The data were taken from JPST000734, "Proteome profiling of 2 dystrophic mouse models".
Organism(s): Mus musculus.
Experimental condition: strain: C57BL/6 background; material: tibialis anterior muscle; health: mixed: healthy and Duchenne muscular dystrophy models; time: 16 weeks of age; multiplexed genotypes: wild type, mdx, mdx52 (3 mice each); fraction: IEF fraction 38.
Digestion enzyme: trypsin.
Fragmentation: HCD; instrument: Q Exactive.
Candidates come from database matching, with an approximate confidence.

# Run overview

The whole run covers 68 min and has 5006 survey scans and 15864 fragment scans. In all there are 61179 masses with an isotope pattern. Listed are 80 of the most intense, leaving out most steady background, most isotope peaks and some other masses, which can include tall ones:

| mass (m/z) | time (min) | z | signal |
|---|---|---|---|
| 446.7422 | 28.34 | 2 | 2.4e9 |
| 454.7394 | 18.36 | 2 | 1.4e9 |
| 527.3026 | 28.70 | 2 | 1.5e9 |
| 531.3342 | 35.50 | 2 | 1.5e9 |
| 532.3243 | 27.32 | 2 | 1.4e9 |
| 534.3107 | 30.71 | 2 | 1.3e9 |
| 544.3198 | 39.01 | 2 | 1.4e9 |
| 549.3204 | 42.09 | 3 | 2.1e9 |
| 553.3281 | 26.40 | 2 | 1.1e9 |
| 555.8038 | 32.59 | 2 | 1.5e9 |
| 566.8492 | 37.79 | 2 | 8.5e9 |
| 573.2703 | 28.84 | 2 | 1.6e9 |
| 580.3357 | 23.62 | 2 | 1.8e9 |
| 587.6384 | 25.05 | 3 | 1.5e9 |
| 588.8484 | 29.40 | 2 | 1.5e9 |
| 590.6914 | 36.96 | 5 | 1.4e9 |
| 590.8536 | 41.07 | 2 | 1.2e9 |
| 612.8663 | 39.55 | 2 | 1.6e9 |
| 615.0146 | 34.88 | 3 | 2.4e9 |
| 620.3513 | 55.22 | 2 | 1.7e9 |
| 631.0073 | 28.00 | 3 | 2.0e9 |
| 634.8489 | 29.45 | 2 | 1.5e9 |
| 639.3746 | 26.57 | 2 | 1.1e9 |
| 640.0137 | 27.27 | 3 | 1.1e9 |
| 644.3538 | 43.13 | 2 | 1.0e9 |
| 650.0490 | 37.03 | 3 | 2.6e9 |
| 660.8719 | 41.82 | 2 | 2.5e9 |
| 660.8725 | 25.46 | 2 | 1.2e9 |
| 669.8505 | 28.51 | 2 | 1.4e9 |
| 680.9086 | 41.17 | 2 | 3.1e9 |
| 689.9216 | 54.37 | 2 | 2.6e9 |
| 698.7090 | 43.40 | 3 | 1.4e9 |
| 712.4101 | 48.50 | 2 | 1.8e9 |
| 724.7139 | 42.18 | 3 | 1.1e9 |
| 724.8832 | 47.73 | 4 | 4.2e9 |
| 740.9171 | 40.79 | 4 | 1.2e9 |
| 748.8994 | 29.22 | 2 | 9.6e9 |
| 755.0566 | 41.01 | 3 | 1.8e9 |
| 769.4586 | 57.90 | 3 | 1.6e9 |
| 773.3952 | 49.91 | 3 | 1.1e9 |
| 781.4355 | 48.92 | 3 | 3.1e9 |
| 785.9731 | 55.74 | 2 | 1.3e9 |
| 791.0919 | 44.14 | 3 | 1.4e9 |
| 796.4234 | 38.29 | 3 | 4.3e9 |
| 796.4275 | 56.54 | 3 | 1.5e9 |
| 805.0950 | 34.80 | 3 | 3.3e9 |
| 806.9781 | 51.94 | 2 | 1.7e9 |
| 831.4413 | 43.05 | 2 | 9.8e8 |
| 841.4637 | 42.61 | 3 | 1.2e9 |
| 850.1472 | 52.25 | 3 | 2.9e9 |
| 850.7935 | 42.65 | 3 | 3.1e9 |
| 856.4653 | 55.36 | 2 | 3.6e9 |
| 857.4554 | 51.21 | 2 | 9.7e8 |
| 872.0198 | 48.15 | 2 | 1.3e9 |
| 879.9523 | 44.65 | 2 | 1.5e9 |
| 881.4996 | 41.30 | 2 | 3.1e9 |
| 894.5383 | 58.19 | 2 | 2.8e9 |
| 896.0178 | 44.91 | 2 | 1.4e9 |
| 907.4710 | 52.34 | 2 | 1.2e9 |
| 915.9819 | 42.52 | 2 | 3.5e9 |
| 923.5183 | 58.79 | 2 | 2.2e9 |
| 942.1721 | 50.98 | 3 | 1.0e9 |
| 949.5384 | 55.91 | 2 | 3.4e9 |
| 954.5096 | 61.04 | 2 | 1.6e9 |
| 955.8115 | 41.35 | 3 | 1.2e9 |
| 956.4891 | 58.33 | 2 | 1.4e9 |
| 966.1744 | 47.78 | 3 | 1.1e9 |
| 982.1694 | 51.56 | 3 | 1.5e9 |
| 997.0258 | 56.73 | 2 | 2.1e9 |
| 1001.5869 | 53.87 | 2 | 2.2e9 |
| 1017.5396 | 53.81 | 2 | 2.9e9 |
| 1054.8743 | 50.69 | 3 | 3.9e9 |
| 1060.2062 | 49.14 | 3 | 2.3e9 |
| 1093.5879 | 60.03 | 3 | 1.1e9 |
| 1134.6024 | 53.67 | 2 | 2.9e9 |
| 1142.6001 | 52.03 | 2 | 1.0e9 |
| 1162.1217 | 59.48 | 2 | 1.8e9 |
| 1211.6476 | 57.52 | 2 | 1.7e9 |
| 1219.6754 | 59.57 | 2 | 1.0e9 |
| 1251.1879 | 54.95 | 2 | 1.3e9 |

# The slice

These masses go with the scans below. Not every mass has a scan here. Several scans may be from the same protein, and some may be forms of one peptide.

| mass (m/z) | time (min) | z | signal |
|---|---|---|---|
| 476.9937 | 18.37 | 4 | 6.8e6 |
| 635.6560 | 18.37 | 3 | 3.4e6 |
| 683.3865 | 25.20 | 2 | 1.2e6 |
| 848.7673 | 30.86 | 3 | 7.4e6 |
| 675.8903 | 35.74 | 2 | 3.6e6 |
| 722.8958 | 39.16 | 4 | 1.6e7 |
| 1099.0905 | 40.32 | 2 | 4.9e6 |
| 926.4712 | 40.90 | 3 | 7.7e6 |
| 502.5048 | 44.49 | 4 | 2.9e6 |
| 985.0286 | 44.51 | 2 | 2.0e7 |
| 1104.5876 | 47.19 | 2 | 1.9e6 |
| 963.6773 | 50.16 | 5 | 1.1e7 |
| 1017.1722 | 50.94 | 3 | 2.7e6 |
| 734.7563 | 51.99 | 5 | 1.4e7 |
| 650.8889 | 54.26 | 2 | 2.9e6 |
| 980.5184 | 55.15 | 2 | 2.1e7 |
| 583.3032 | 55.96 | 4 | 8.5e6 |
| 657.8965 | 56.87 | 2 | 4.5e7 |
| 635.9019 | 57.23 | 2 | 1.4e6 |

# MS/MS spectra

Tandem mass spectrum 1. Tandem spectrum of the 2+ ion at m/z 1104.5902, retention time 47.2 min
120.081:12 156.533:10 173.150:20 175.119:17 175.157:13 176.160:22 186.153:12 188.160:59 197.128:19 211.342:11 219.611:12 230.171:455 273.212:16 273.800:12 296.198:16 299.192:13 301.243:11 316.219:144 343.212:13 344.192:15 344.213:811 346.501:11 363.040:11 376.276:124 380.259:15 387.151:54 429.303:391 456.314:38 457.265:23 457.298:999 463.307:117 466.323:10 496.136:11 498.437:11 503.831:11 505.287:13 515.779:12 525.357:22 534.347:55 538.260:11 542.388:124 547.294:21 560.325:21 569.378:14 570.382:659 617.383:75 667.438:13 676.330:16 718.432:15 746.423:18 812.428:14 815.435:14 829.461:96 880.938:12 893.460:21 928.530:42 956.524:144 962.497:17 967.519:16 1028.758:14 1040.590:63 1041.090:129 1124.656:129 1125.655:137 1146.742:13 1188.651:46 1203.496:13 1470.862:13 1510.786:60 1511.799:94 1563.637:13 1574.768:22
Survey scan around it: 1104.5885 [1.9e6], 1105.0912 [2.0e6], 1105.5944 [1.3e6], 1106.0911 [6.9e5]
Ion assignments: 376.28 y1 | 463.31 y2 | 534.35 y3 | 344.21 b1 | 457.30 b2 | 570.38 b3 | 667.44 b4 | 956.52 b7 | 617.38 y4-64 | 746.42 y5-64 | 893.46 y6-64 | 1188.65 y9-64 | 316.22 a1 | 429.30 a2 | 542.39 a3 | 928.53 a7 | 197.13 int. PV | 296.20 int. PVV | 387.15 int. PSSD | 230.17 whole tag
Likeliest peptide: (tmt)-NLLPSSDPVVM(ox)EM(ox)ASK(tmt)
Posterior probability: 0.55
Also possible: nothing close

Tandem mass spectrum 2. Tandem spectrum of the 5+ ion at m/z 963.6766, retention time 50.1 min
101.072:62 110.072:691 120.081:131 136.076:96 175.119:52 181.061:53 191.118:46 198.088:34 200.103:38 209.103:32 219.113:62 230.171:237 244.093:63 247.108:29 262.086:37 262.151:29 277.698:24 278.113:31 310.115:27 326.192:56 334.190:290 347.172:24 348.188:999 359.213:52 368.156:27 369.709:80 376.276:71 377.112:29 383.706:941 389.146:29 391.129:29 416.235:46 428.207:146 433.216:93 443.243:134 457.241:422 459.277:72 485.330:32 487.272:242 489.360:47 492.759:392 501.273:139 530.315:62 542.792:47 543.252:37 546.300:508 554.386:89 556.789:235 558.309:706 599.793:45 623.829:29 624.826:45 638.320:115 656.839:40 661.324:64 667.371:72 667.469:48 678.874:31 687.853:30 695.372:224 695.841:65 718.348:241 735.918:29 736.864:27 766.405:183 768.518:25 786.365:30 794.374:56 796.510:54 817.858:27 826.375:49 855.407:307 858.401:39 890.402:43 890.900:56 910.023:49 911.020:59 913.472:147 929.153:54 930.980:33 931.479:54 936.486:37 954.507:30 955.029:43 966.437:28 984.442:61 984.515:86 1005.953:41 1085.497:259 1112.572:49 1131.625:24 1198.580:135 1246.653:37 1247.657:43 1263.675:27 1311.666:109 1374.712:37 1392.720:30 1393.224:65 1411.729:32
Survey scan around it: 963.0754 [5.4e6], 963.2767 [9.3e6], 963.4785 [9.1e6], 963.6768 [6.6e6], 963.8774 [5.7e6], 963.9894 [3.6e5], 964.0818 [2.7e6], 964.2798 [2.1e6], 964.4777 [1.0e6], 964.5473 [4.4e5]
Ion assignments: 175.12 y1 | 262.15 y2 | 433.22 y4 | 546.30 y5 | 661.32 y6 | 718.35 y7 | 855.41 y8 | 428.21 y8^2 | 984.44 y9 | 1085.50 y10 | 543.25 y10^2 | 1198.58 y11 | 599.79 y11^2 | 1311.67 y12 | 1392.72 y23^2 | 359.21 b1 | 416.24 b2 | 487.27 b3 | 558.31 b4 | 695.37 b5 | 348.19 b5^2 | 766.41 b6 | 383.71 b6^2 | 913.47 b7 | 457.24 b7^2 | 984.52 b8 | 492.76 b8^2 | 1112.57 b9 | 556.79 b9^2 | 638.32 b10^2 | 826.38 b13^2 | 890.40 b14^2 | 966.44 y9-18 | 817.86 b13-17^2 | 1005.95 b16-17^2 | 459.28 a3 | 530.32 a4 | 667.37 a5 | 191.12 int. AF-28 | 200.10 int. AQ | 209.10 int. AH | 219.11 int. AF | 244.09 int. DQ | 262.09 int. NM(ox) | 278.11 int. YN | 310.12 int. HGD | 347.17 int. FAQ | 368.16 int. TEH | 377.11 int. NM(ox)D | 391.13 int. M(ox)DQ | 554.39 int. PVK(tmt) | 667.47 int. PVK(tmt)I | 796.51 int. PVK(tmt)IE | 101.07 immonium Q | 110.07 immonium H | 120.08 immonium F | 136.08 immonium Y | 230.17 whole tag | 890.90 b14^2 M+1 | 1393.22 y23^2 M+1
Likeliest peptide: (tmt)-EGAAHAFAQYNM(ox)DQFTPVK(tmt)IEGYDDQVLITEHGDLGNSR at M+3
Posterior probability: 0.90
Also possible: nothing close

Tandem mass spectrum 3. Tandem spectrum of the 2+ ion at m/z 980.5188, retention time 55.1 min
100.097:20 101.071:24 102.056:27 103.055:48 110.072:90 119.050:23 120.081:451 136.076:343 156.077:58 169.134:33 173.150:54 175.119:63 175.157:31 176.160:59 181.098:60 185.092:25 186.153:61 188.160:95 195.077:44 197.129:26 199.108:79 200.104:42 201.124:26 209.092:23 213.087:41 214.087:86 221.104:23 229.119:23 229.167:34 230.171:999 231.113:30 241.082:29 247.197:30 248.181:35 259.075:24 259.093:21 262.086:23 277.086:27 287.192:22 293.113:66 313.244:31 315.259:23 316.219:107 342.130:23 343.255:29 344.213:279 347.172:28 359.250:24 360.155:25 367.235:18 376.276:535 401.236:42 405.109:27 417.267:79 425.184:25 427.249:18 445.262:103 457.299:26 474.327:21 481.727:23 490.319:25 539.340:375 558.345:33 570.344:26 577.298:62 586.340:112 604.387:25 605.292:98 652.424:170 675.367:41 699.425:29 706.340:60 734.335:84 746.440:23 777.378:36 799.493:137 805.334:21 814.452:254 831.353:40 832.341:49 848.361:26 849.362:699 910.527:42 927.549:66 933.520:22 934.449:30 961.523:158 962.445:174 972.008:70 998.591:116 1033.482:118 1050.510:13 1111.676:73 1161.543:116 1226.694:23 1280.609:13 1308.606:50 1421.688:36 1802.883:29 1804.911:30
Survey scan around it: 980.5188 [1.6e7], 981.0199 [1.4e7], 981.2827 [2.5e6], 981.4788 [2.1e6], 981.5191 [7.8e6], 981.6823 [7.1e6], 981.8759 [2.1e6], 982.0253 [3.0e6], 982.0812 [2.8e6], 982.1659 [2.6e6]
Ion assignments: 376.28 y1 | 539.34 y2 | 652.42 y3 | 799.49 y4 | 927.55 y5 | 998.59 y6 | 1111.68 y7 | 1226.69 y8 | 344.21 b1 | 445.26 b2 | 605.29 b3 | 734.34 b4 | 849.36 b5 | 962.45 b6 | 1033.48 b7 | 1161.54 b8 | 1308.61 b9 | 1421.69 b10 | 359.25 y1-17 | 910.53 y5-17 | 427.25 b2-18 | 831.35 b5-18 | 832.34 b5-17 | 316.22 a1 | 417.27 a2 | 577.30 a3 | 706.34 a4 | 934.45 a6 | 1280.61 a9 | 972.01 precursor-17^2 | 200.10 int. AQ | 201.12 int. DI-28 | 229.12 int. DI | 262.09 int. TC(cam) | 347.17 int. AQF | 405.11 int. C(cam)ED | 101.07 immonium Q | 102.06 immonium E | 120.08 immonium F | 136.08 immonium Y | 230.17 whole tag
Likeliest peptide: (tmt)-NTC(cam)EDIAQFLYK(tmt)
Posterior probability: 0.99
Also possible: nothing close

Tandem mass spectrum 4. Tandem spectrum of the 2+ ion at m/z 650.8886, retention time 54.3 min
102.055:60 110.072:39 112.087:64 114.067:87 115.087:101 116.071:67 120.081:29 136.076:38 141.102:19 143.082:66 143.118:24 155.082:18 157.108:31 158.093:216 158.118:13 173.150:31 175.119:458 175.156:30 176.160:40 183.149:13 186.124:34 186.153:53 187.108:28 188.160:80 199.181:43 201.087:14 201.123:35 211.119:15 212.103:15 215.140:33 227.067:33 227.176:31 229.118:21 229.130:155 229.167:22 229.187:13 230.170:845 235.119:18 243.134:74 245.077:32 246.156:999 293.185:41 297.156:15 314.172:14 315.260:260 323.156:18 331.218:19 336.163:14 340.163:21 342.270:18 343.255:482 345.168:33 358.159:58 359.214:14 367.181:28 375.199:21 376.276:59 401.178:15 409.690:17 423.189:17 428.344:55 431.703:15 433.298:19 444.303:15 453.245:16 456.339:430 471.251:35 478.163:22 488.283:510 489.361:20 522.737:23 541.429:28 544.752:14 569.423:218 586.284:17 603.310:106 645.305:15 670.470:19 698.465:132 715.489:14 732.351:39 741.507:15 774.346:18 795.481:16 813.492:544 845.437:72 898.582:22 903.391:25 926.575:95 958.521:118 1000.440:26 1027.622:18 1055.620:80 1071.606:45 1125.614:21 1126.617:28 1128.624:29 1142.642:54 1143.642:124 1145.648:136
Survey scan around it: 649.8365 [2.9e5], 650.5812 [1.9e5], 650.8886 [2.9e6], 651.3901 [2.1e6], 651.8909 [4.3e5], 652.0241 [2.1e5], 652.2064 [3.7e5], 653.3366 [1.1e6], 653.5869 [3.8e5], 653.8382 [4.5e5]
Ion assignments: 175.12 y1 | 246.16 y2 | 375.20 y3 | 488.28 y4 | 603.31 y5 | 732.35 y6 | 845.44 y7 | 958.52 y8 | 343.26 b1 | 456.34 b2 | 569.42 b3 | 698.47 b4 | 813.49 b5 | 926.58 b6 | 1055.62 b7 | 157.11 y1-18 | 158.09 y1-17 | 229.13 y2-17 | 586.28 y5-17 | 795.48 b5-18 | 315.26 a1 | 428.34 a2 | 541.43 a3 | 670.47 a4 | 898.58 a6 | 1027.62 a7 | 199.18 int. LI-28 | 201.09 int. EA | 201.12 int. DL-28 | 215.14 int. IE-28 | 227.07 int. ED-18 | 227.18 int. LI | 229.12 int. DL | 243.13 int. IE | 245.08 int. ED | 314.17 int. LEA | 358.16 int. IED | 102.06 immonium E | 112.09 immonium R-17 | 230.17 whole tag
Likeliest peptide: (tmt)-LLIEDLEAR
Posterior probability: 0.99
Also possible: nothing close

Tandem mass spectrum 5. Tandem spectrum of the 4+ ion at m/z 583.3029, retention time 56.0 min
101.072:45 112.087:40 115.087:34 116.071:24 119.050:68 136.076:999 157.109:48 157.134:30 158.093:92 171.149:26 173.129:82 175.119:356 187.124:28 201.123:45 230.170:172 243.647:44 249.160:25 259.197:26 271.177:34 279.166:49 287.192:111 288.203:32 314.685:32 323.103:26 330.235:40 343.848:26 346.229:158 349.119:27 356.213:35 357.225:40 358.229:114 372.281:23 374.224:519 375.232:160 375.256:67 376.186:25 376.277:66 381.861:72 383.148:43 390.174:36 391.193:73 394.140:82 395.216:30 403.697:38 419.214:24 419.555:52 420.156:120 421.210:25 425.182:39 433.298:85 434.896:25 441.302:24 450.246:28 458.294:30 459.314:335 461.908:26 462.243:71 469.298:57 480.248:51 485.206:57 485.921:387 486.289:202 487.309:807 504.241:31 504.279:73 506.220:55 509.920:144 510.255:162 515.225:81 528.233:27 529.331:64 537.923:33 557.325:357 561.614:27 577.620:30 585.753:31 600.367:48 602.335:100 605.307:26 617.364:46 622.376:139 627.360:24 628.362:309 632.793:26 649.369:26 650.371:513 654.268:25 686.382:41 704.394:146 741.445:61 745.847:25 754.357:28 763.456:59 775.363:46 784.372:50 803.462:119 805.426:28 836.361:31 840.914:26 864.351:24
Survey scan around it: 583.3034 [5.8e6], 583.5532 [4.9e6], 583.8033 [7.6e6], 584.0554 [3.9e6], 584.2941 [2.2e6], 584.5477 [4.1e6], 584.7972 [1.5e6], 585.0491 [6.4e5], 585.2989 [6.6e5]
Ion assignments: 175.12 y1 | 288.20 y2 | 375.23 y3 | 504.28 y4 | 617.36 y5 | 704.39 y6 | 803.46 y7 | 784.37 y14^2 | 840.91 y15^2 | 287.19 b1 | 374.22 b2 | 487.31 b3 | 650.37 b4 | 763.46 b5 | 157.11 y1-18 | 158.09 y1-17 | 271.18 y2-17 | 357.23 y3-18 | 686.38 y6-18 | 775.36 y14-18^2 | 356.21 b2-18 | 469.30 b3-18 | 259.20 a1 | 346.23 a2 | 459.31 a3 | 622.38 a4 | 173.13 int. SI-28 | 201.12 int. SI | 101.07 immonium Q | 112.09 immonium R-17 | 136.08 immonium Y | 230.17 whole tag
Likeliest peptide: (tmt)-GSIYLAGQNLQDVSLESLR with a calcium ion in place of two protons (+37.947 Da) (unlocalised)
Posterior probability: 0.90
Also possible: nothing close

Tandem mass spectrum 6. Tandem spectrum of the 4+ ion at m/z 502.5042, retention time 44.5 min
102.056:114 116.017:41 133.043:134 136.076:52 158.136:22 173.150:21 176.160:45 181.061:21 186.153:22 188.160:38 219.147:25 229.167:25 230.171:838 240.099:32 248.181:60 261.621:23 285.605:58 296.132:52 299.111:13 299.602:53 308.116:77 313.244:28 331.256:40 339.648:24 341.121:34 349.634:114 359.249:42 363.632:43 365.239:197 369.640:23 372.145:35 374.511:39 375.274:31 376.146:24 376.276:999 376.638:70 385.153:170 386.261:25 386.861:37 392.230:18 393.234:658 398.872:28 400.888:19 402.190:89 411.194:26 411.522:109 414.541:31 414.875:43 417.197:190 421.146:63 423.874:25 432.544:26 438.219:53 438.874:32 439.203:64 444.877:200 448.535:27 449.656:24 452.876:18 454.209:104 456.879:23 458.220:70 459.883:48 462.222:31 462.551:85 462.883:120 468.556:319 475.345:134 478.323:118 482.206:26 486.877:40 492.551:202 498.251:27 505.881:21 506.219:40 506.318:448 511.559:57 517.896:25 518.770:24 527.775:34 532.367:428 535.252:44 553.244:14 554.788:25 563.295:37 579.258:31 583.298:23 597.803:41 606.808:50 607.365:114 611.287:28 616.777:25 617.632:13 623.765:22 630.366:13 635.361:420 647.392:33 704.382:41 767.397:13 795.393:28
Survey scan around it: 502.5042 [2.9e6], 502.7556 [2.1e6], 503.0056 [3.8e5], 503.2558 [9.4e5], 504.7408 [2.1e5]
Ion assignments: 376.28 y1 | 475.35 y2 | 532.37 y3 | 527.78 y7^2 | 563.30 y8^2 | 606.81 y9^2 | 393.23 b1 | 506.32 b2 | 635.36 b3 | 795.39 b4 | 359.25 y1-17 | 518.77 y7-18^2 | 597.80 y9-18^2 | 365.24 a1 | 478.32 a2 | 607.37 a3 | 767.40 a4 | 498.25 precursor-17^4 | 102.06 immonium E | 133.04 immonium C(cam) | 136.08 immonium Y | 230.17 whole tag
Likeliest peptide: (tmt)-YLEC(cam)SALQQDGVK(tmt), carrying a calcium ion in place of two protons (+37.947 Da) at an undetermined site
Posterior probability: 0.90
Also possible: nothing close

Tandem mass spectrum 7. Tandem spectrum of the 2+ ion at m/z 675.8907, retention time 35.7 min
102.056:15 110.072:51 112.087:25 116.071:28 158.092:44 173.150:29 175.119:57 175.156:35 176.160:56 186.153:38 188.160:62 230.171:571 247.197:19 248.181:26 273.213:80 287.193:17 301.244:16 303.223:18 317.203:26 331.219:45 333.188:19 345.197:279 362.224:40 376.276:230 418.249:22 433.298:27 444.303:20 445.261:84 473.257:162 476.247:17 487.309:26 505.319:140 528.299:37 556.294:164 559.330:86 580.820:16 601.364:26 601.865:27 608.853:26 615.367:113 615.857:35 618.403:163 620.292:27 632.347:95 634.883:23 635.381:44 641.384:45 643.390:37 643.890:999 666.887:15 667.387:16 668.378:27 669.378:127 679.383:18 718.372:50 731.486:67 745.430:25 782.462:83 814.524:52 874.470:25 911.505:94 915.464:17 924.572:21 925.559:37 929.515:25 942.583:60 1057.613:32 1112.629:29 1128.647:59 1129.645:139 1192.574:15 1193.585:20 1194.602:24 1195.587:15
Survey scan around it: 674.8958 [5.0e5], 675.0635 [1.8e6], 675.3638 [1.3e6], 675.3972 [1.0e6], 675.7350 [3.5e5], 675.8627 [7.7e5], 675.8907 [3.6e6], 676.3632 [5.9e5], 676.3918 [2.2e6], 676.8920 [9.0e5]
Ion assignments: 376.28 y1 | 505.32 y2 | 618.40 y3 | 731.49 y4 | 345.20 b1 | 473.26 b2 | 620.29 b3 | 487.31 y2-18 | 814.52 y5-64 | 942.58 y6-64 | 556.29 b3-64 | 669.38 b4-64 | 782.46 b5-64 | 911.51 b6-64 | 317.20 a1 | 445.26 a2 | 643.89 precursor-64^2 | 666.89 precursor-18^2 | 102.06 immonium E | 230.17 whole tag | 667.39 precursor-18^2 M+1
Likeliest peptide: (tmt)-DQM(ox)ILEK(tmt)
Posterior probability: 0.99
Also possible: nothing close

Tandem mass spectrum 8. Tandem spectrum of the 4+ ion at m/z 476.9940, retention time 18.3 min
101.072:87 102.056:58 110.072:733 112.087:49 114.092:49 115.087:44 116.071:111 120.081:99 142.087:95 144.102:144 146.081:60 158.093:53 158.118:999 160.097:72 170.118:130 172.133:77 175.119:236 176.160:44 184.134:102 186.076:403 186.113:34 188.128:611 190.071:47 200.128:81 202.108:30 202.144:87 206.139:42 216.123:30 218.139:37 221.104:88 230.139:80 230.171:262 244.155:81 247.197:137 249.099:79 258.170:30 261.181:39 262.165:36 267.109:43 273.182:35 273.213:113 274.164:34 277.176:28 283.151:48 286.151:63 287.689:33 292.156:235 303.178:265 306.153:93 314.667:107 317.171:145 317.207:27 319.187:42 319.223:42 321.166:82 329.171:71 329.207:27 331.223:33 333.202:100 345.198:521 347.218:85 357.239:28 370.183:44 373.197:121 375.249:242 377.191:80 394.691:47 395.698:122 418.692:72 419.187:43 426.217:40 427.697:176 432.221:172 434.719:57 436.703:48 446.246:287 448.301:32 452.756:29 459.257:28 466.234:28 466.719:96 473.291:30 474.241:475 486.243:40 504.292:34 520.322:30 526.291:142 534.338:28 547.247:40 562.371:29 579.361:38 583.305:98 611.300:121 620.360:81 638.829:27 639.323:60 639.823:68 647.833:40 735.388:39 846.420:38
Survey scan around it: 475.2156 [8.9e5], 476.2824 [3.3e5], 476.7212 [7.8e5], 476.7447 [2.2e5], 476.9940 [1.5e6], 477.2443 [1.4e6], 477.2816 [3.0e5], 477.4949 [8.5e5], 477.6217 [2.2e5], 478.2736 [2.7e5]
Ion assignments: 175.12 y1 | 303.18 y2 | 432.22 y3 | 547.25 y4 | 452.76 y5^2 | 526.29 y6^2 | 647.83 y8^2 | 345.20 b1 | 474.24 b2 | 611.30 b3 | 306.15 b3^2 | 370.18 b4^2 | 427.70 b5^2 | 158.09 y1-17 | 286.15 y2-17 | 638.83 y8-18^2 | 639.32 y8-17^2 | 418.69 b5-18^2 | 419.19 b5-17^2 | 446.25 a2 | 583.31 a3 | 620.36 int. DFK(tmt) | 735.39 int. DFK(tmt)D | 101.07 immonium Q | 102.06 immonium E | 110.07 immonium H | 112.09 immonium R-17 | 120.08 immonium F | 230.17 whole tag | 639.82 y8-17^2 M+1
Likeliest peptide: (tmt)-DEHQDFK(tmt)DEQR
Posterior probability: 0.99
Also possible: nothing close

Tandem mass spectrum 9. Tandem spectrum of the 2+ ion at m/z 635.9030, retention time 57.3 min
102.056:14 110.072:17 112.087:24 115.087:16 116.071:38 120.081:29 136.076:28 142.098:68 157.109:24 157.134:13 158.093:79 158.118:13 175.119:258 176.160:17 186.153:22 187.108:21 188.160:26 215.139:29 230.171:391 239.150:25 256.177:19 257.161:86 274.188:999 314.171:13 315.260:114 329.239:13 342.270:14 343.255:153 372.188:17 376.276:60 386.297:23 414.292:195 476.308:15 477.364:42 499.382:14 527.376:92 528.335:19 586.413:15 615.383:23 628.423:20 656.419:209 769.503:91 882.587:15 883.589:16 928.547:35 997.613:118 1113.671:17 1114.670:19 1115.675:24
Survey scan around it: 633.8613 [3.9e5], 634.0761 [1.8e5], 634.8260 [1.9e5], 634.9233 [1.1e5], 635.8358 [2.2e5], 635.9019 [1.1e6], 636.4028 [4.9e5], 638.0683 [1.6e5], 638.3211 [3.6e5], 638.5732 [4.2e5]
Ion assignments: 175.12 y1 | 274.19 y2 | 615.38 y5 | 928.55 y8 | 343.26 b1 | 414.29 b2 | 527.38 b3 | 656.42 b4 | 769.50 b5 | 882.59 b6 | 997.61 b7 | 157.11 y1-18 | 158.09 y1-17 | 256.18 y2-18 | 257.16 y2-17 | 372.19 y3-17 | 315.26 a1 | 386.30 a2 | 499.38 a3 | 628.42 a4 | 314.17 int. AIE | 102.06 immonium E | 112.09 immonium R-17 | 230.17 whole tag | 883.59 b6 M+1
Likeliest peptide: (tmt)-IAIELLDVR
Posterior probability: 0.99
Also possible: nothing close

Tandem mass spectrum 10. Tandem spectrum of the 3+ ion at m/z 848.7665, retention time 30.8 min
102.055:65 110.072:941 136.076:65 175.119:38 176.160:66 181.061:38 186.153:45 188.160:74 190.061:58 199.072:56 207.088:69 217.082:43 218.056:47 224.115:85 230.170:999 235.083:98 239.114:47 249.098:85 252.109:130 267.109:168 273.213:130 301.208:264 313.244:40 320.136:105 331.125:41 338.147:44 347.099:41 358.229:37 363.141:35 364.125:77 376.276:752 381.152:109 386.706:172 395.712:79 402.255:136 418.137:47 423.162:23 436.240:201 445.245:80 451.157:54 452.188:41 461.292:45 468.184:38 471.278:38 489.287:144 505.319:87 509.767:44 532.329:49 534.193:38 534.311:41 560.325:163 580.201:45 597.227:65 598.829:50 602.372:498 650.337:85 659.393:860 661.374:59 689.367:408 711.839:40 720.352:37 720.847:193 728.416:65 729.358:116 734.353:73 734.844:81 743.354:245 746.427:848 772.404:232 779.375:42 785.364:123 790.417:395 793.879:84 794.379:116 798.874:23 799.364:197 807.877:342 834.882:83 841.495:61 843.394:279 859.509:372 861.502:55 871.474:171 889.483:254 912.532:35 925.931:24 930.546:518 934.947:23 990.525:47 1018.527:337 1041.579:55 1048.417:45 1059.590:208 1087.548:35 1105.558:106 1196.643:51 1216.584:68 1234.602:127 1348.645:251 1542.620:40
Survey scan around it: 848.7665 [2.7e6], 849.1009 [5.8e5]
Ion assignments: 376.28 y1 | 505.32 y2 | 602.37 y3 | 659.39 y4 | 746.43 y5 | 859.51 y6 | 930.55 y7 | 1059.59 y8 | 1196.64 y9 | 598.83 y9^2 | 301.21 b1 | 402.26 b2 | 489.29 b3 | 560.33 b4 | 689.37 b5 | 790.42 b6 | 889.48 b7 | 1018.53 b8 | 1105.56 b9 | 1234.60 b10 | 1348.65 b11 | 743.35 b12^2 | 807.88 b13^2 | 843.39 b14^2 | 728.42 y5-18 | 841.50 y6-18 | 912.53 y7-18 | 1041.58 y8-18 | 471.28 b3-18 | 772.40 b6-18 | 871.47 b7-18 | 1087.55 b9-18 | 1216.58 b10-18 | 734.35 b12-18^2 | 734.84 b12-17^2 | 798.87 b13-18^2 | 799.36 b13-17^2 | 834.88 b14-17^2 | 934.95 b16-17^2 | 273.21 a1 | 461.29 a3 | 532.33 a4 | 661.37 a5 | 990.53 a8 | 199.07 int. ES-18 | 217.08 int. ES | 224.12 int. NH-28 | 239.11 int. HE-28 | 249.10 int. HE-18 | 252.11 int. NH | 267.11 int. HE | 320.14 int. HEA-18 | 331.13 int. SEN | 338.15 int. HEA | 363.14 int. ENH-18 | 381.15 int. ENH | 452.19 int. NHEA | 468.18 int. SENH | 102.06 immonium E | 110.07 immonium H | 230.17 whole tag
Likeliest peptide: (tmt)-ATSAETVESENHEALSGPEK(tmt)
Posterior probability: 0.99
Also possible: nothing close

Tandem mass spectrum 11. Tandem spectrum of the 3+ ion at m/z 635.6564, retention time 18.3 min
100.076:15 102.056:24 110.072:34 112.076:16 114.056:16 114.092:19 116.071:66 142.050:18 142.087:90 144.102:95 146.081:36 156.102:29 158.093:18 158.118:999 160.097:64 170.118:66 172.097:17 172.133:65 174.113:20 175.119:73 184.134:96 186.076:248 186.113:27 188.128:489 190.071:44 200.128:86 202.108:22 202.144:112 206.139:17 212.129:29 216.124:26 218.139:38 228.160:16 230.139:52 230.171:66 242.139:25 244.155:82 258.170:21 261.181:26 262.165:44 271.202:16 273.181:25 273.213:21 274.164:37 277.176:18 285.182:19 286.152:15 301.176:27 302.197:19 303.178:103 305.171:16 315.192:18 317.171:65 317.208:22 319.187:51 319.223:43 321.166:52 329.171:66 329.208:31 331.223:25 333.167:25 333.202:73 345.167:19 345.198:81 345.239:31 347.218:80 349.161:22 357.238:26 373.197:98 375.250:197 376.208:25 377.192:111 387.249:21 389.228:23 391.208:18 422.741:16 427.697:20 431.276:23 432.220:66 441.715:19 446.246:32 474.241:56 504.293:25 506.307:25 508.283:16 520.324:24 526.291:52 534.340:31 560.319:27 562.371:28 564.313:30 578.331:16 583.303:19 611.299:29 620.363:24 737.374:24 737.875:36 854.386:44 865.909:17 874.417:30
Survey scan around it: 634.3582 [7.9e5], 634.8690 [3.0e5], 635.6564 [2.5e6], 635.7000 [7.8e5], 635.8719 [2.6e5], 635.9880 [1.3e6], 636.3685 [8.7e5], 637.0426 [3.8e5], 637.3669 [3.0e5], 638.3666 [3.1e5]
Same neutral mass as scan 8, at another charge and at about the same time. The peaks in common include scan 8's b1, b2, b3, b5^2, y1, y2, y3 and y6^2.
Ion assignments: 175.12 y1 | 303.18 y2 | 432.22 y3 | 526.29 y6^2 | 345.20 b1 | 474.24 b2 | 611.30 b3 | 854.39 b5 | 427.70 b5^2 | 737.37 b8^2 | 158.09 y1-17 | 286.15 y2-17 | 446.25 a2 | 583.30 a3 | 102.06 immonium E | 110.07 immonium H | 230.17 whole tag | 737.88 b8^2 M+1
Likeliest peptide: (tmt)-DEHQDFK(tmt)DEQR
Posterior probability: 0.90
Also possible: nothing close

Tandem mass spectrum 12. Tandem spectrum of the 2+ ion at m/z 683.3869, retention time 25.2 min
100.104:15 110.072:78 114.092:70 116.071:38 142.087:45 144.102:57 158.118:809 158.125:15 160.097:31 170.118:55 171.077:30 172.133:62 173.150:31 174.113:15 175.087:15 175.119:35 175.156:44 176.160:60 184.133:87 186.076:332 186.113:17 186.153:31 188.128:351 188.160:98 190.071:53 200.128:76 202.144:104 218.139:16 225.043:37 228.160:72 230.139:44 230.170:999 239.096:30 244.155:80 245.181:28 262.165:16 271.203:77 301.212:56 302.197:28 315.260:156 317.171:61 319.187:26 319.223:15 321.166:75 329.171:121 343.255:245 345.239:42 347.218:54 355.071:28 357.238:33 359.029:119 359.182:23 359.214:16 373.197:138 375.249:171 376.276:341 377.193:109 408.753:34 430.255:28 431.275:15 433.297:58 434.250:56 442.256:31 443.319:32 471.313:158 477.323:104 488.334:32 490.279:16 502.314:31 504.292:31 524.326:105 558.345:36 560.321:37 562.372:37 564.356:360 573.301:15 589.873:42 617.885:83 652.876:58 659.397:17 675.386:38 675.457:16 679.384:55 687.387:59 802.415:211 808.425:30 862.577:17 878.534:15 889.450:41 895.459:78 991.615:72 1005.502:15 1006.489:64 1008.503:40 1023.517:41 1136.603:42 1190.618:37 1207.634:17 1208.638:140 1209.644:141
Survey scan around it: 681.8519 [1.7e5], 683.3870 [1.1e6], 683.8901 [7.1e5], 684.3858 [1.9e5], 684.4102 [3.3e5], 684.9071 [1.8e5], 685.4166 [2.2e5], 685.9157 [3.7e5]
Ion assignments: 376.28 y1 | 477.32 y2 | 564.36 y3 | 679.38 y4 | 808.43 y5 | 895.46 y6 | 1023.52 y7 | 343.26 b1 | 471.31 b2 | 558.35 b3 | 687.39 b4 | 802.42 b5 | 889.45 b6 | 1005.50 y7-18 | 1006.49 y7-17 | 315.26 a1 | 443.32 a2 | 659.40 a4 | 230.17 whole tag
Likeliest peptide: (tmt)-LQSEDSTK(tmt)
Posterior probability: 0.99
Also possible: nothing close

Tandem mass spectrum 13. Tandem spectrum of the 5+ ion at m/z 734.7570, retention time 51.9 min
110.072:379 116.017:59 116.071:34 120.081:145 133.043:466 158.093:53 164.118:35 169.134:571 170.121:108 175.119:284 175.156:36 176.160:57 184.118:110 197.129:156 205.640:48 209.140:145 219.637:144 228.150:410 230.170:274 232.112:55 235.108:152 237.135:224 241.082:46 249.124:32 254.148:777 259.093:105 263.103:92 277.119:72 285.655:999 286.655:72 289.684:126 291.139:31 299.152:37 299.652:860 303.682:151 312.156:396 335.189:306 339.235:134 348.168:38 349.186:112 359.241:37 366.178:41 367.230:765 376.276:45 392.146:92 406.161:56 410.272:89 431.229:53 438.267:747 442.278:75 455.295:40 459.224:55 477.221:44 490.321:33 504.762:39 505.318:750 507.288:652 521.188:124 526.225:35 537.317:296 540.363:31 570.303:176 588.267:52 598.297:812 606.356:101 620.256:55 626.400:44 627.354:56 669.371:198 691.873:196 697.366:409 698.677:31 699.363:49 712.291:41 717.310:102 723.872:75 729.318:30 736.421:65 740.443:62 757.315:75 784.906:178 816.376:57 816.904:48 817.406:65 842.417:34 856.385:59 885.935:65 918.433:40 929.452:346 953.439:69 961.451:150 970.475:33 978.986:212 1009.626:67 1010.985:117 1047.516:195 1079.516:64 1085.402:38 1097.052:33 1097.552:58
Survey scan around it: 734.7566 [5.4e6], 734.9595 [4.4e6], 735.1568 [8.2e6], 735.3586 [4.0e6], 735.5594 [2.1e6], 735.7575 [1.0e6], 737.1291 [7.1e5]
Ion assignments: 175.12 y1 | 359.24 y3 | 537.32 y9^2 | 723.87 y12^2 | 816.90 y14^2 | 961.45 y17^2 | 1010.99 y18^2 | 1079.52 y19^2 | 367.23 b1 | 184.12 b1^2 | 438.27 b2 | 219.64 b2^2 | 598.30 b3 | 299.65 b3^2 | 697.37 b4 | 349.19 b4^2 | 504.76 b7^2 | 158.09 y1-17 | 442.28 y4-64 | 626.40 y6-64 | 740.44 y7-64 | 1009.63 y9-64 | 505.32 y9-64^2 | 691.87 y12-64^2 | 784.91 y14-64^2 | 929.45 y17-64^2 | 978.99 y18-64^2 | 1047.52 y19-64^2 | 339.24 a1 | 410.27 a2 | 570.30 a3 | 669.37 a4 | 312.16 int. PVD | 348.17 int. EVH-18 | 366.18 int. EVH | 392.15 int. DFE | 406.16 int. FEE | 459.22 int. PVDF | 521.19 int. DFEE | 588.27 int. PVDFE | 717.31 int. PVDFEE | 110.07 immonium H | 120.08 immonium F | 133.04 immonium C(cam) | 230.17 whole tag | 817.41 y14^2 M+1
Likeliest peptide: (tmt)-HAC(cam)VPVDFEEVHVSSN(deam)ADEEDIRNAIM(ox)AIR
Posterior probability: 0.85
Also possible: nothing close

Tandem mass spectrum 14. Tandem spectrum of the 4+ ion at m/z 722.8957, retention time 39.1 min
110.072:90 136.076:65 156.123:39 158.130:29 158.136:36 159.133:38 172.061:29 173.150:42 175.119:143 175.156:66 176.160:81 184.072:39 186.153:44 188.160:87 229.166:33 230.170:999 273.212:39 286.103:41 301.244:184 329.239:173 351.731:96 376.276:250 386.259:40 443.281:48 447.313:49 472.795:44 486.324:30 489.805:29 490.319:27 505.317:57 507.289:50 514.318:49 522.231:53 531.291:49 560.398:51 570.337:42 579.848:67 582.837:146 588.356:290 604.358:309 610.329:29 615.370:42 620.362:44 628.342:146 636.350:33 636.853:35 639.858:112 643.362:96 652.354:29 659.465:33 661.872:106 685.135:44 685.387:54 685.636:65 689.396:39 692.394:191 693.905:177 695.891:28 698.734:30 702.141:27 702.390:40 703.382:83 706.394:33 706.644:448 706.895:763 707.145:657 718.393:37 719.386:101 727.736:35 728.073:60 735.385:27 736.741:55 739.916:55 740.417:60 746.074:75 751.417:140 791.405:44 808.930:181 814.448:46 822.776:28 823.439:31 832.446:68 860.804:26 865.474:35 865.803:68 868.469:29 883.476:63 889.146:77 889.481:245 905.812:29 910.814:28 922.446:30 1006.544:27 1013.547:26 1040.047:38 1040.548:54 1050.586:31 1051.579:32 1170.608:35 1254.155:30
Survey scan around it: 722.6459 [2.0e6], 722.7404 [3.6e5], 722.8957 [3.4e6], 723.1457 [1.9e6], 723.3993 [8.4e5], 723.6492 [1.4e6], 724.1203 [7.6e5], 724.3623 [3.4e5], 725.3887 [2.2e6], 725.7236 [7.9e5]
Ion assignments: 376.28 y1 | 505.32 y2 | 652.35 y3 | 329.24 b1 | 386.26 b2 | 443.28 b3 | 514.32 b4 | 643.36 b5 | 579.85 b8^2 | 693.91 b10^2 | 751.42 b11^2 | 808.93 b12^2 | 746.07 b15^3 | 588.36 y3-64 | 703.38 y4-64 | 685.39 b10-17^2 | 301.24 a1 | 486.32 a4 | 615.37 a5 | 706.64 precursor-64^4 | 718.39 precursor-17^4 | 230.17 whole tag | 706.90 precursor-64^4 M+1 | 707.15 precursor-64^4 M+2
Likeliest peptide: (tmt)-VGGAEGTK(tmt)LDDDFK(tmt)DM(ox)EK(tmt) at M+1
Posterior probability: 0.99
Also possible: nothing close

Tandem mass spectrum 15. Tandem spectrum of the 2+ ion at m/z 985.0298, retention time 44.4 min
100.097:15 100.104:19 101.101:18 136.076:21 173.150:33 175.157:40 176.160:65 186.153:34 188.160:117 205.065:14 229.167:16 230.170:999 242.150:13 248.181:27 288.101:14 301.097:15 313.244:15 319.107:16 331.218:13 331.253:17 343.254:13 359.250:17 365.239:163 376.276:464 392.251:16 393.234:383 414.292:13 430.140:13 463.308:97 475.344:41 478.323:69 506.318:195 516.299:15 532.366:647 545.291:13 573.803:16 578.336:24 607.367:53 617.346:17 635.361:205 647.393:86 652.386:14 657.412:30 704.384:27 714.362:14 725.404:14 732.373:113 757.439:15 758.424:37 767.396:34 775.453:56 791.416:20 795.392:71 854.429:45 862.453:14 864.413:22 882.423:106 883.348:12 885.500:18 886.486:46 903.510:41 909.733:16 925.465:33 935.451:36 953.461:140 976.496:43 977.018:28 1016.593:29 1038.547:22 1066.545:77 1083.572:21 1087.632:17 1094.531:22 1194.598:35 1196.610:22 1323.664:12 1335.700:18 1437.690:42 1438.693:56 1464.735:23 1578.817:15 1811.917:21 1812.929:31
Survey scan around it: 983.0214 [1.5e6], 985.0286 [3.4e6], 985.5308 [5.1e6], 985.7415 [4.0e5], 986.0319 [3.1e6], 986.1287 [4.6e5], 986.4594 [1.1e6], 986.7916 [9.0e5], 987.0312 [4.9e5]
Against scan 6, the neutral mass is about 37.94 Da lighter. The peaks in common include that scan's b1, b2, b3, b4, y1, y2 and y3.
Ion assignments: 376.28 y1 | 475.34 y2 | 532.37 y3 | 647.39 y4 | 775.45 y5 | 903.51 y6 | 1016.59 y7 | 1087.63 y8 | 732.37 y11^2 | 393.23 b1 | 506.32 b2 | 635.36 b3 | 795.39 b4 | 882.42 b5 | 953.46 b6 | 1066.55 b7 | 1194.60 b8 | 1437.69 b10 | 359.25 y1-17 | 757.44 y5-18 | 758.42 y5-17 | 885.50 y6-18 | 886.49 y6-17 | 617.35 b3-18 | 864.41 b5-18 | 935.45 b6-18 | 365.24 a1 | 478.32 a2 | 607.37 a3 | 767.40 a4 | 854.43 a5 | 925.47 a6 | 1038.55 a7 | 242.15 int. LQ | 301.10 int. C(cam)SA-18 | 319.11 int. C(cam)SA | 136.08 immonium Y | 230.17 whole tag | 1438.69 b10 M+1
Likeliest peptide: (tmt)-YLEC(cam)SALQQDGVK(tmt)
Posterior probability: 0.99
Also possible: nothing close

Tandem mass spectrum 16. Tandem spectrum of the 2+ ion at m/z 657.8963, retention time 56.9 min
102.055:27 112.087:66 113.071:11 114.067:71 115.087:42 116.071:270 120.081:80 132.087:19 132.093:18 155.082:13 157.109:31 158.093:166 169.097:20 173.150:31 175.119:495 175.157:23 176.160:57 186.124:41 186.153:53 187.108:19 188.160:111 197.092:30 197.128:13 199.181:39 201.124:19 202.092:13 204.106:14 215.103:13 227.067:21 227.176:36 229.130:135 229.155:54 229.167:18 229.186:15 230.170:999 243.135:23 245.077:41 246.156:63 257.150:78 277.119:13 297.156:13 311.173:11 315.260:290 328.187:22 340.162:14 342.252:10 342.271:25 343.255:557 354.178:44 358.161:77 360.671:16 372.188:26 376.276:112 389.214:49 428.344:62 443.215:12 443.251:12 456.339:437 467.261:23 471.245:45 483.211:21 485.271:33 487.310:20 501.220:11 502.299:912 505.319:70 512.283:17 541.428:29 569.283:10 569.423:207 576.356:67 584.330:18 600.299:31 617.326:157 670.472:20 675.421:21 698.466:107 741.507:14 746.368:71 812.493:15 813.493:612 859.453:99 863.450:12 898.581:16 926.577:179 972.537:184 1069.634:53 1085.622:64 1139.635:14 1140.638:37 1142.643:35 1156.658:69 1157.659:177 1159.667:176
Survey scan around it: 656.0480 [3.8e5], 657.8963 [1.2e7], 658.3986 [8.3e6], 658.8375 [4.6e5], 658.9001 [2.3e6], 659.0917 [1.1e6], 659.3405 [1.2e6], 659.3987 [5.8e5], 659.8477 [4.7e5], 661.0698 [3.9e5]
Against scan 4, this peptide measures about 14.02 Da heavier. Recurring here: that scan's b1, b2, b3, b4, b5, b6, y1 and y2. Moved by the same mass: scan 4's b7 to 1069.63, y3 to 389.21, y4 to 502.30, y5 to 617.33, y6 to 746.37.
Ion assignments: 175.12 y1 | 246.16 y2 | 389.21 y3 | 502.30 y4 | 617.33 y5 | 746.37 y6 | 859.45 y7 | 972.54 y8 | 343.26 b1 | 456.34 b2 | 569.42 b3 | 698.47 b4 | 813.49 b5 | 926.58 b6 | 1069.63 b7 | 157.11 y1-18 | 158.09 y1-17 | 229.13 y2-17 | 372.19 y3-17 | 485.27 y4-17 | 600.30 y5-17 | 315.26 a1 | 428.34 a2 | 541.43 a3 | 670.47 a4 | 898.58 a6 | 187.11 int. E(me)A-28 | 197.09 int. E(me)A-18 | 199.18 int. LI-28 | 215.10 int. E(me)A | 227.07 int. ED-18 | 227.18 int. LI | 229.16 int. LE(me)-28 | 243.14 int. IE | 245.08 int. ED | 257.15 int. LE(me) | 328.19 int. LE(me)A | 358.16 int. IED | 443.22 int. DLE(me)A | 471.25 int. LIED | 501.22 int. EDLE(me) | 102.06 immonium E | 112.09 immonium R-17 | 230.17 whole tag
Likeliest peptide: (tmt)-LLIEDLE(me)AR
Posterior probability: 0.90
Also possible: nothing close

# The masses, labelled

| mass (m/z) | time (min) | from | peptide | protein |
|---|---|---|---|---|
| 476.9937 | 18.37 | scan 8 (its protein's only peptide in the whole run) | (tmt)-DEHQDFK(tmt)DEQR | Mrps33 (rests on one peptide) |
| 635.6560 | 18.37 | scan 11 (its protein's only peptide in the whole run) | (tmt)-DEHQDFK(tmt)DEQR | Mrps33 (rests on one peptide) |
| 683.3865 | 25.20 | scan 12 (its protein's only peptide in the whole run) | (tmt)-LQSEDSTK(tmt) | Baz1b (rests on one peptide) |
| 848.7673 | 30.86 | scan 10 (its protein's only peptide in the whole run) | (tmt)-ATSAETVESENHEALSGPEK(tmt) | Mindy1 (rests on one peptide) |
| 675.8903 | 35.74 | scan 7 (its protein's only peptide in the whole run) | (tmt)-DQM(ox)ILEK(tmt) | Fam76a (or a close relative) (rests on one peptide) |
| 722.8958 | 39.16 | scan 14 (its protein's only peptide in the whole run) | (tmt)-VGGAEGTK(tmt)LDDDFK(tmt)DM(ox)EK(tmt) at M+1 | Sh3gl1 (rests on one peptide) |
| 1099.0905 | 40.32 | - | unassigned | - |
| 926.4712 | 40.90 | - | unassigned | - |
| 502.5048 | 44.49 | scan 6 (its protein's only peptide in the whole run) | (tmt)-YLEC(cam)SALQQDGVK(tmt) and a calcium ion in place of two protons (+37.947 Da), position not fixed by the fragments | Rhog (rests on one peptide) |
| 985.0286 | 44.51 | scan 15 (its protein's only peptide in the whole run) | (tmt)-YLEC(cam)SALQQDGVK(tmt) | Rhog (rests on one peptide) |
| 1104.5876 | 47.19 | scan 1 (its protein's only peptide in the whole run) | (tmt)-NLLPSSDPVVM(ox)EM(ox)ASK(tmt) (uncertain) | Mtor, if the peptide is right (rests on one peptide) |
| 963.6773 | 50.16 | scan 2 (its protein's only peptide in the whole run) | (tmt)-EGAAHAFAQYNM(ox)DQFTPVK(tmt)IEGYDDQVLITEHGDLGNSR at M+3 | Capza1 (rests on one peptide) |
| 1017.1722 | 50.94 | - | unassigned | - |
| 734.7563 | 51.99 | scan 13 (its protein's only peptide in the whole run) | (tmt)-HAC(cam)VPVDFEEVHVSSN(deam)ADEEDIRNAIM(ox)AIR | Idh3g (rests on one peptide) |
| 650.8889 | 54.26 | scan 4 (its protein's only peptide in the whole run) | (tmt)-LLIEDLEAR | Ndufa13 (rests on one peptide) |
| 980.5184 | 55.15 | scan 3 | (tmt)-NTC(cam)EDIAQFLYK(tmt) | Cyth1 |
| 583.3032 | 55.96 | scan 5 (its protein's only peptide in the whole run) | (tmt)-GSIYLAGQNLQDVSLESLR + a calcium ion in place of two protons (+37.947 Da) (site open) | Abcb7 (rests on one peptide) |
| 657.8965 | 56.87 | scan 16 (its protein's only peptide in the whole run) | (tmt)-LLIEDLE(me)AR | Ndufa13 (rests on one peptide) |
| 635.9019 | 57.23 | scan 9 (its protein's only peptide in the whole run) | (tmt)-IAIELLDVR | Fastkd1 (rests on one peptide) |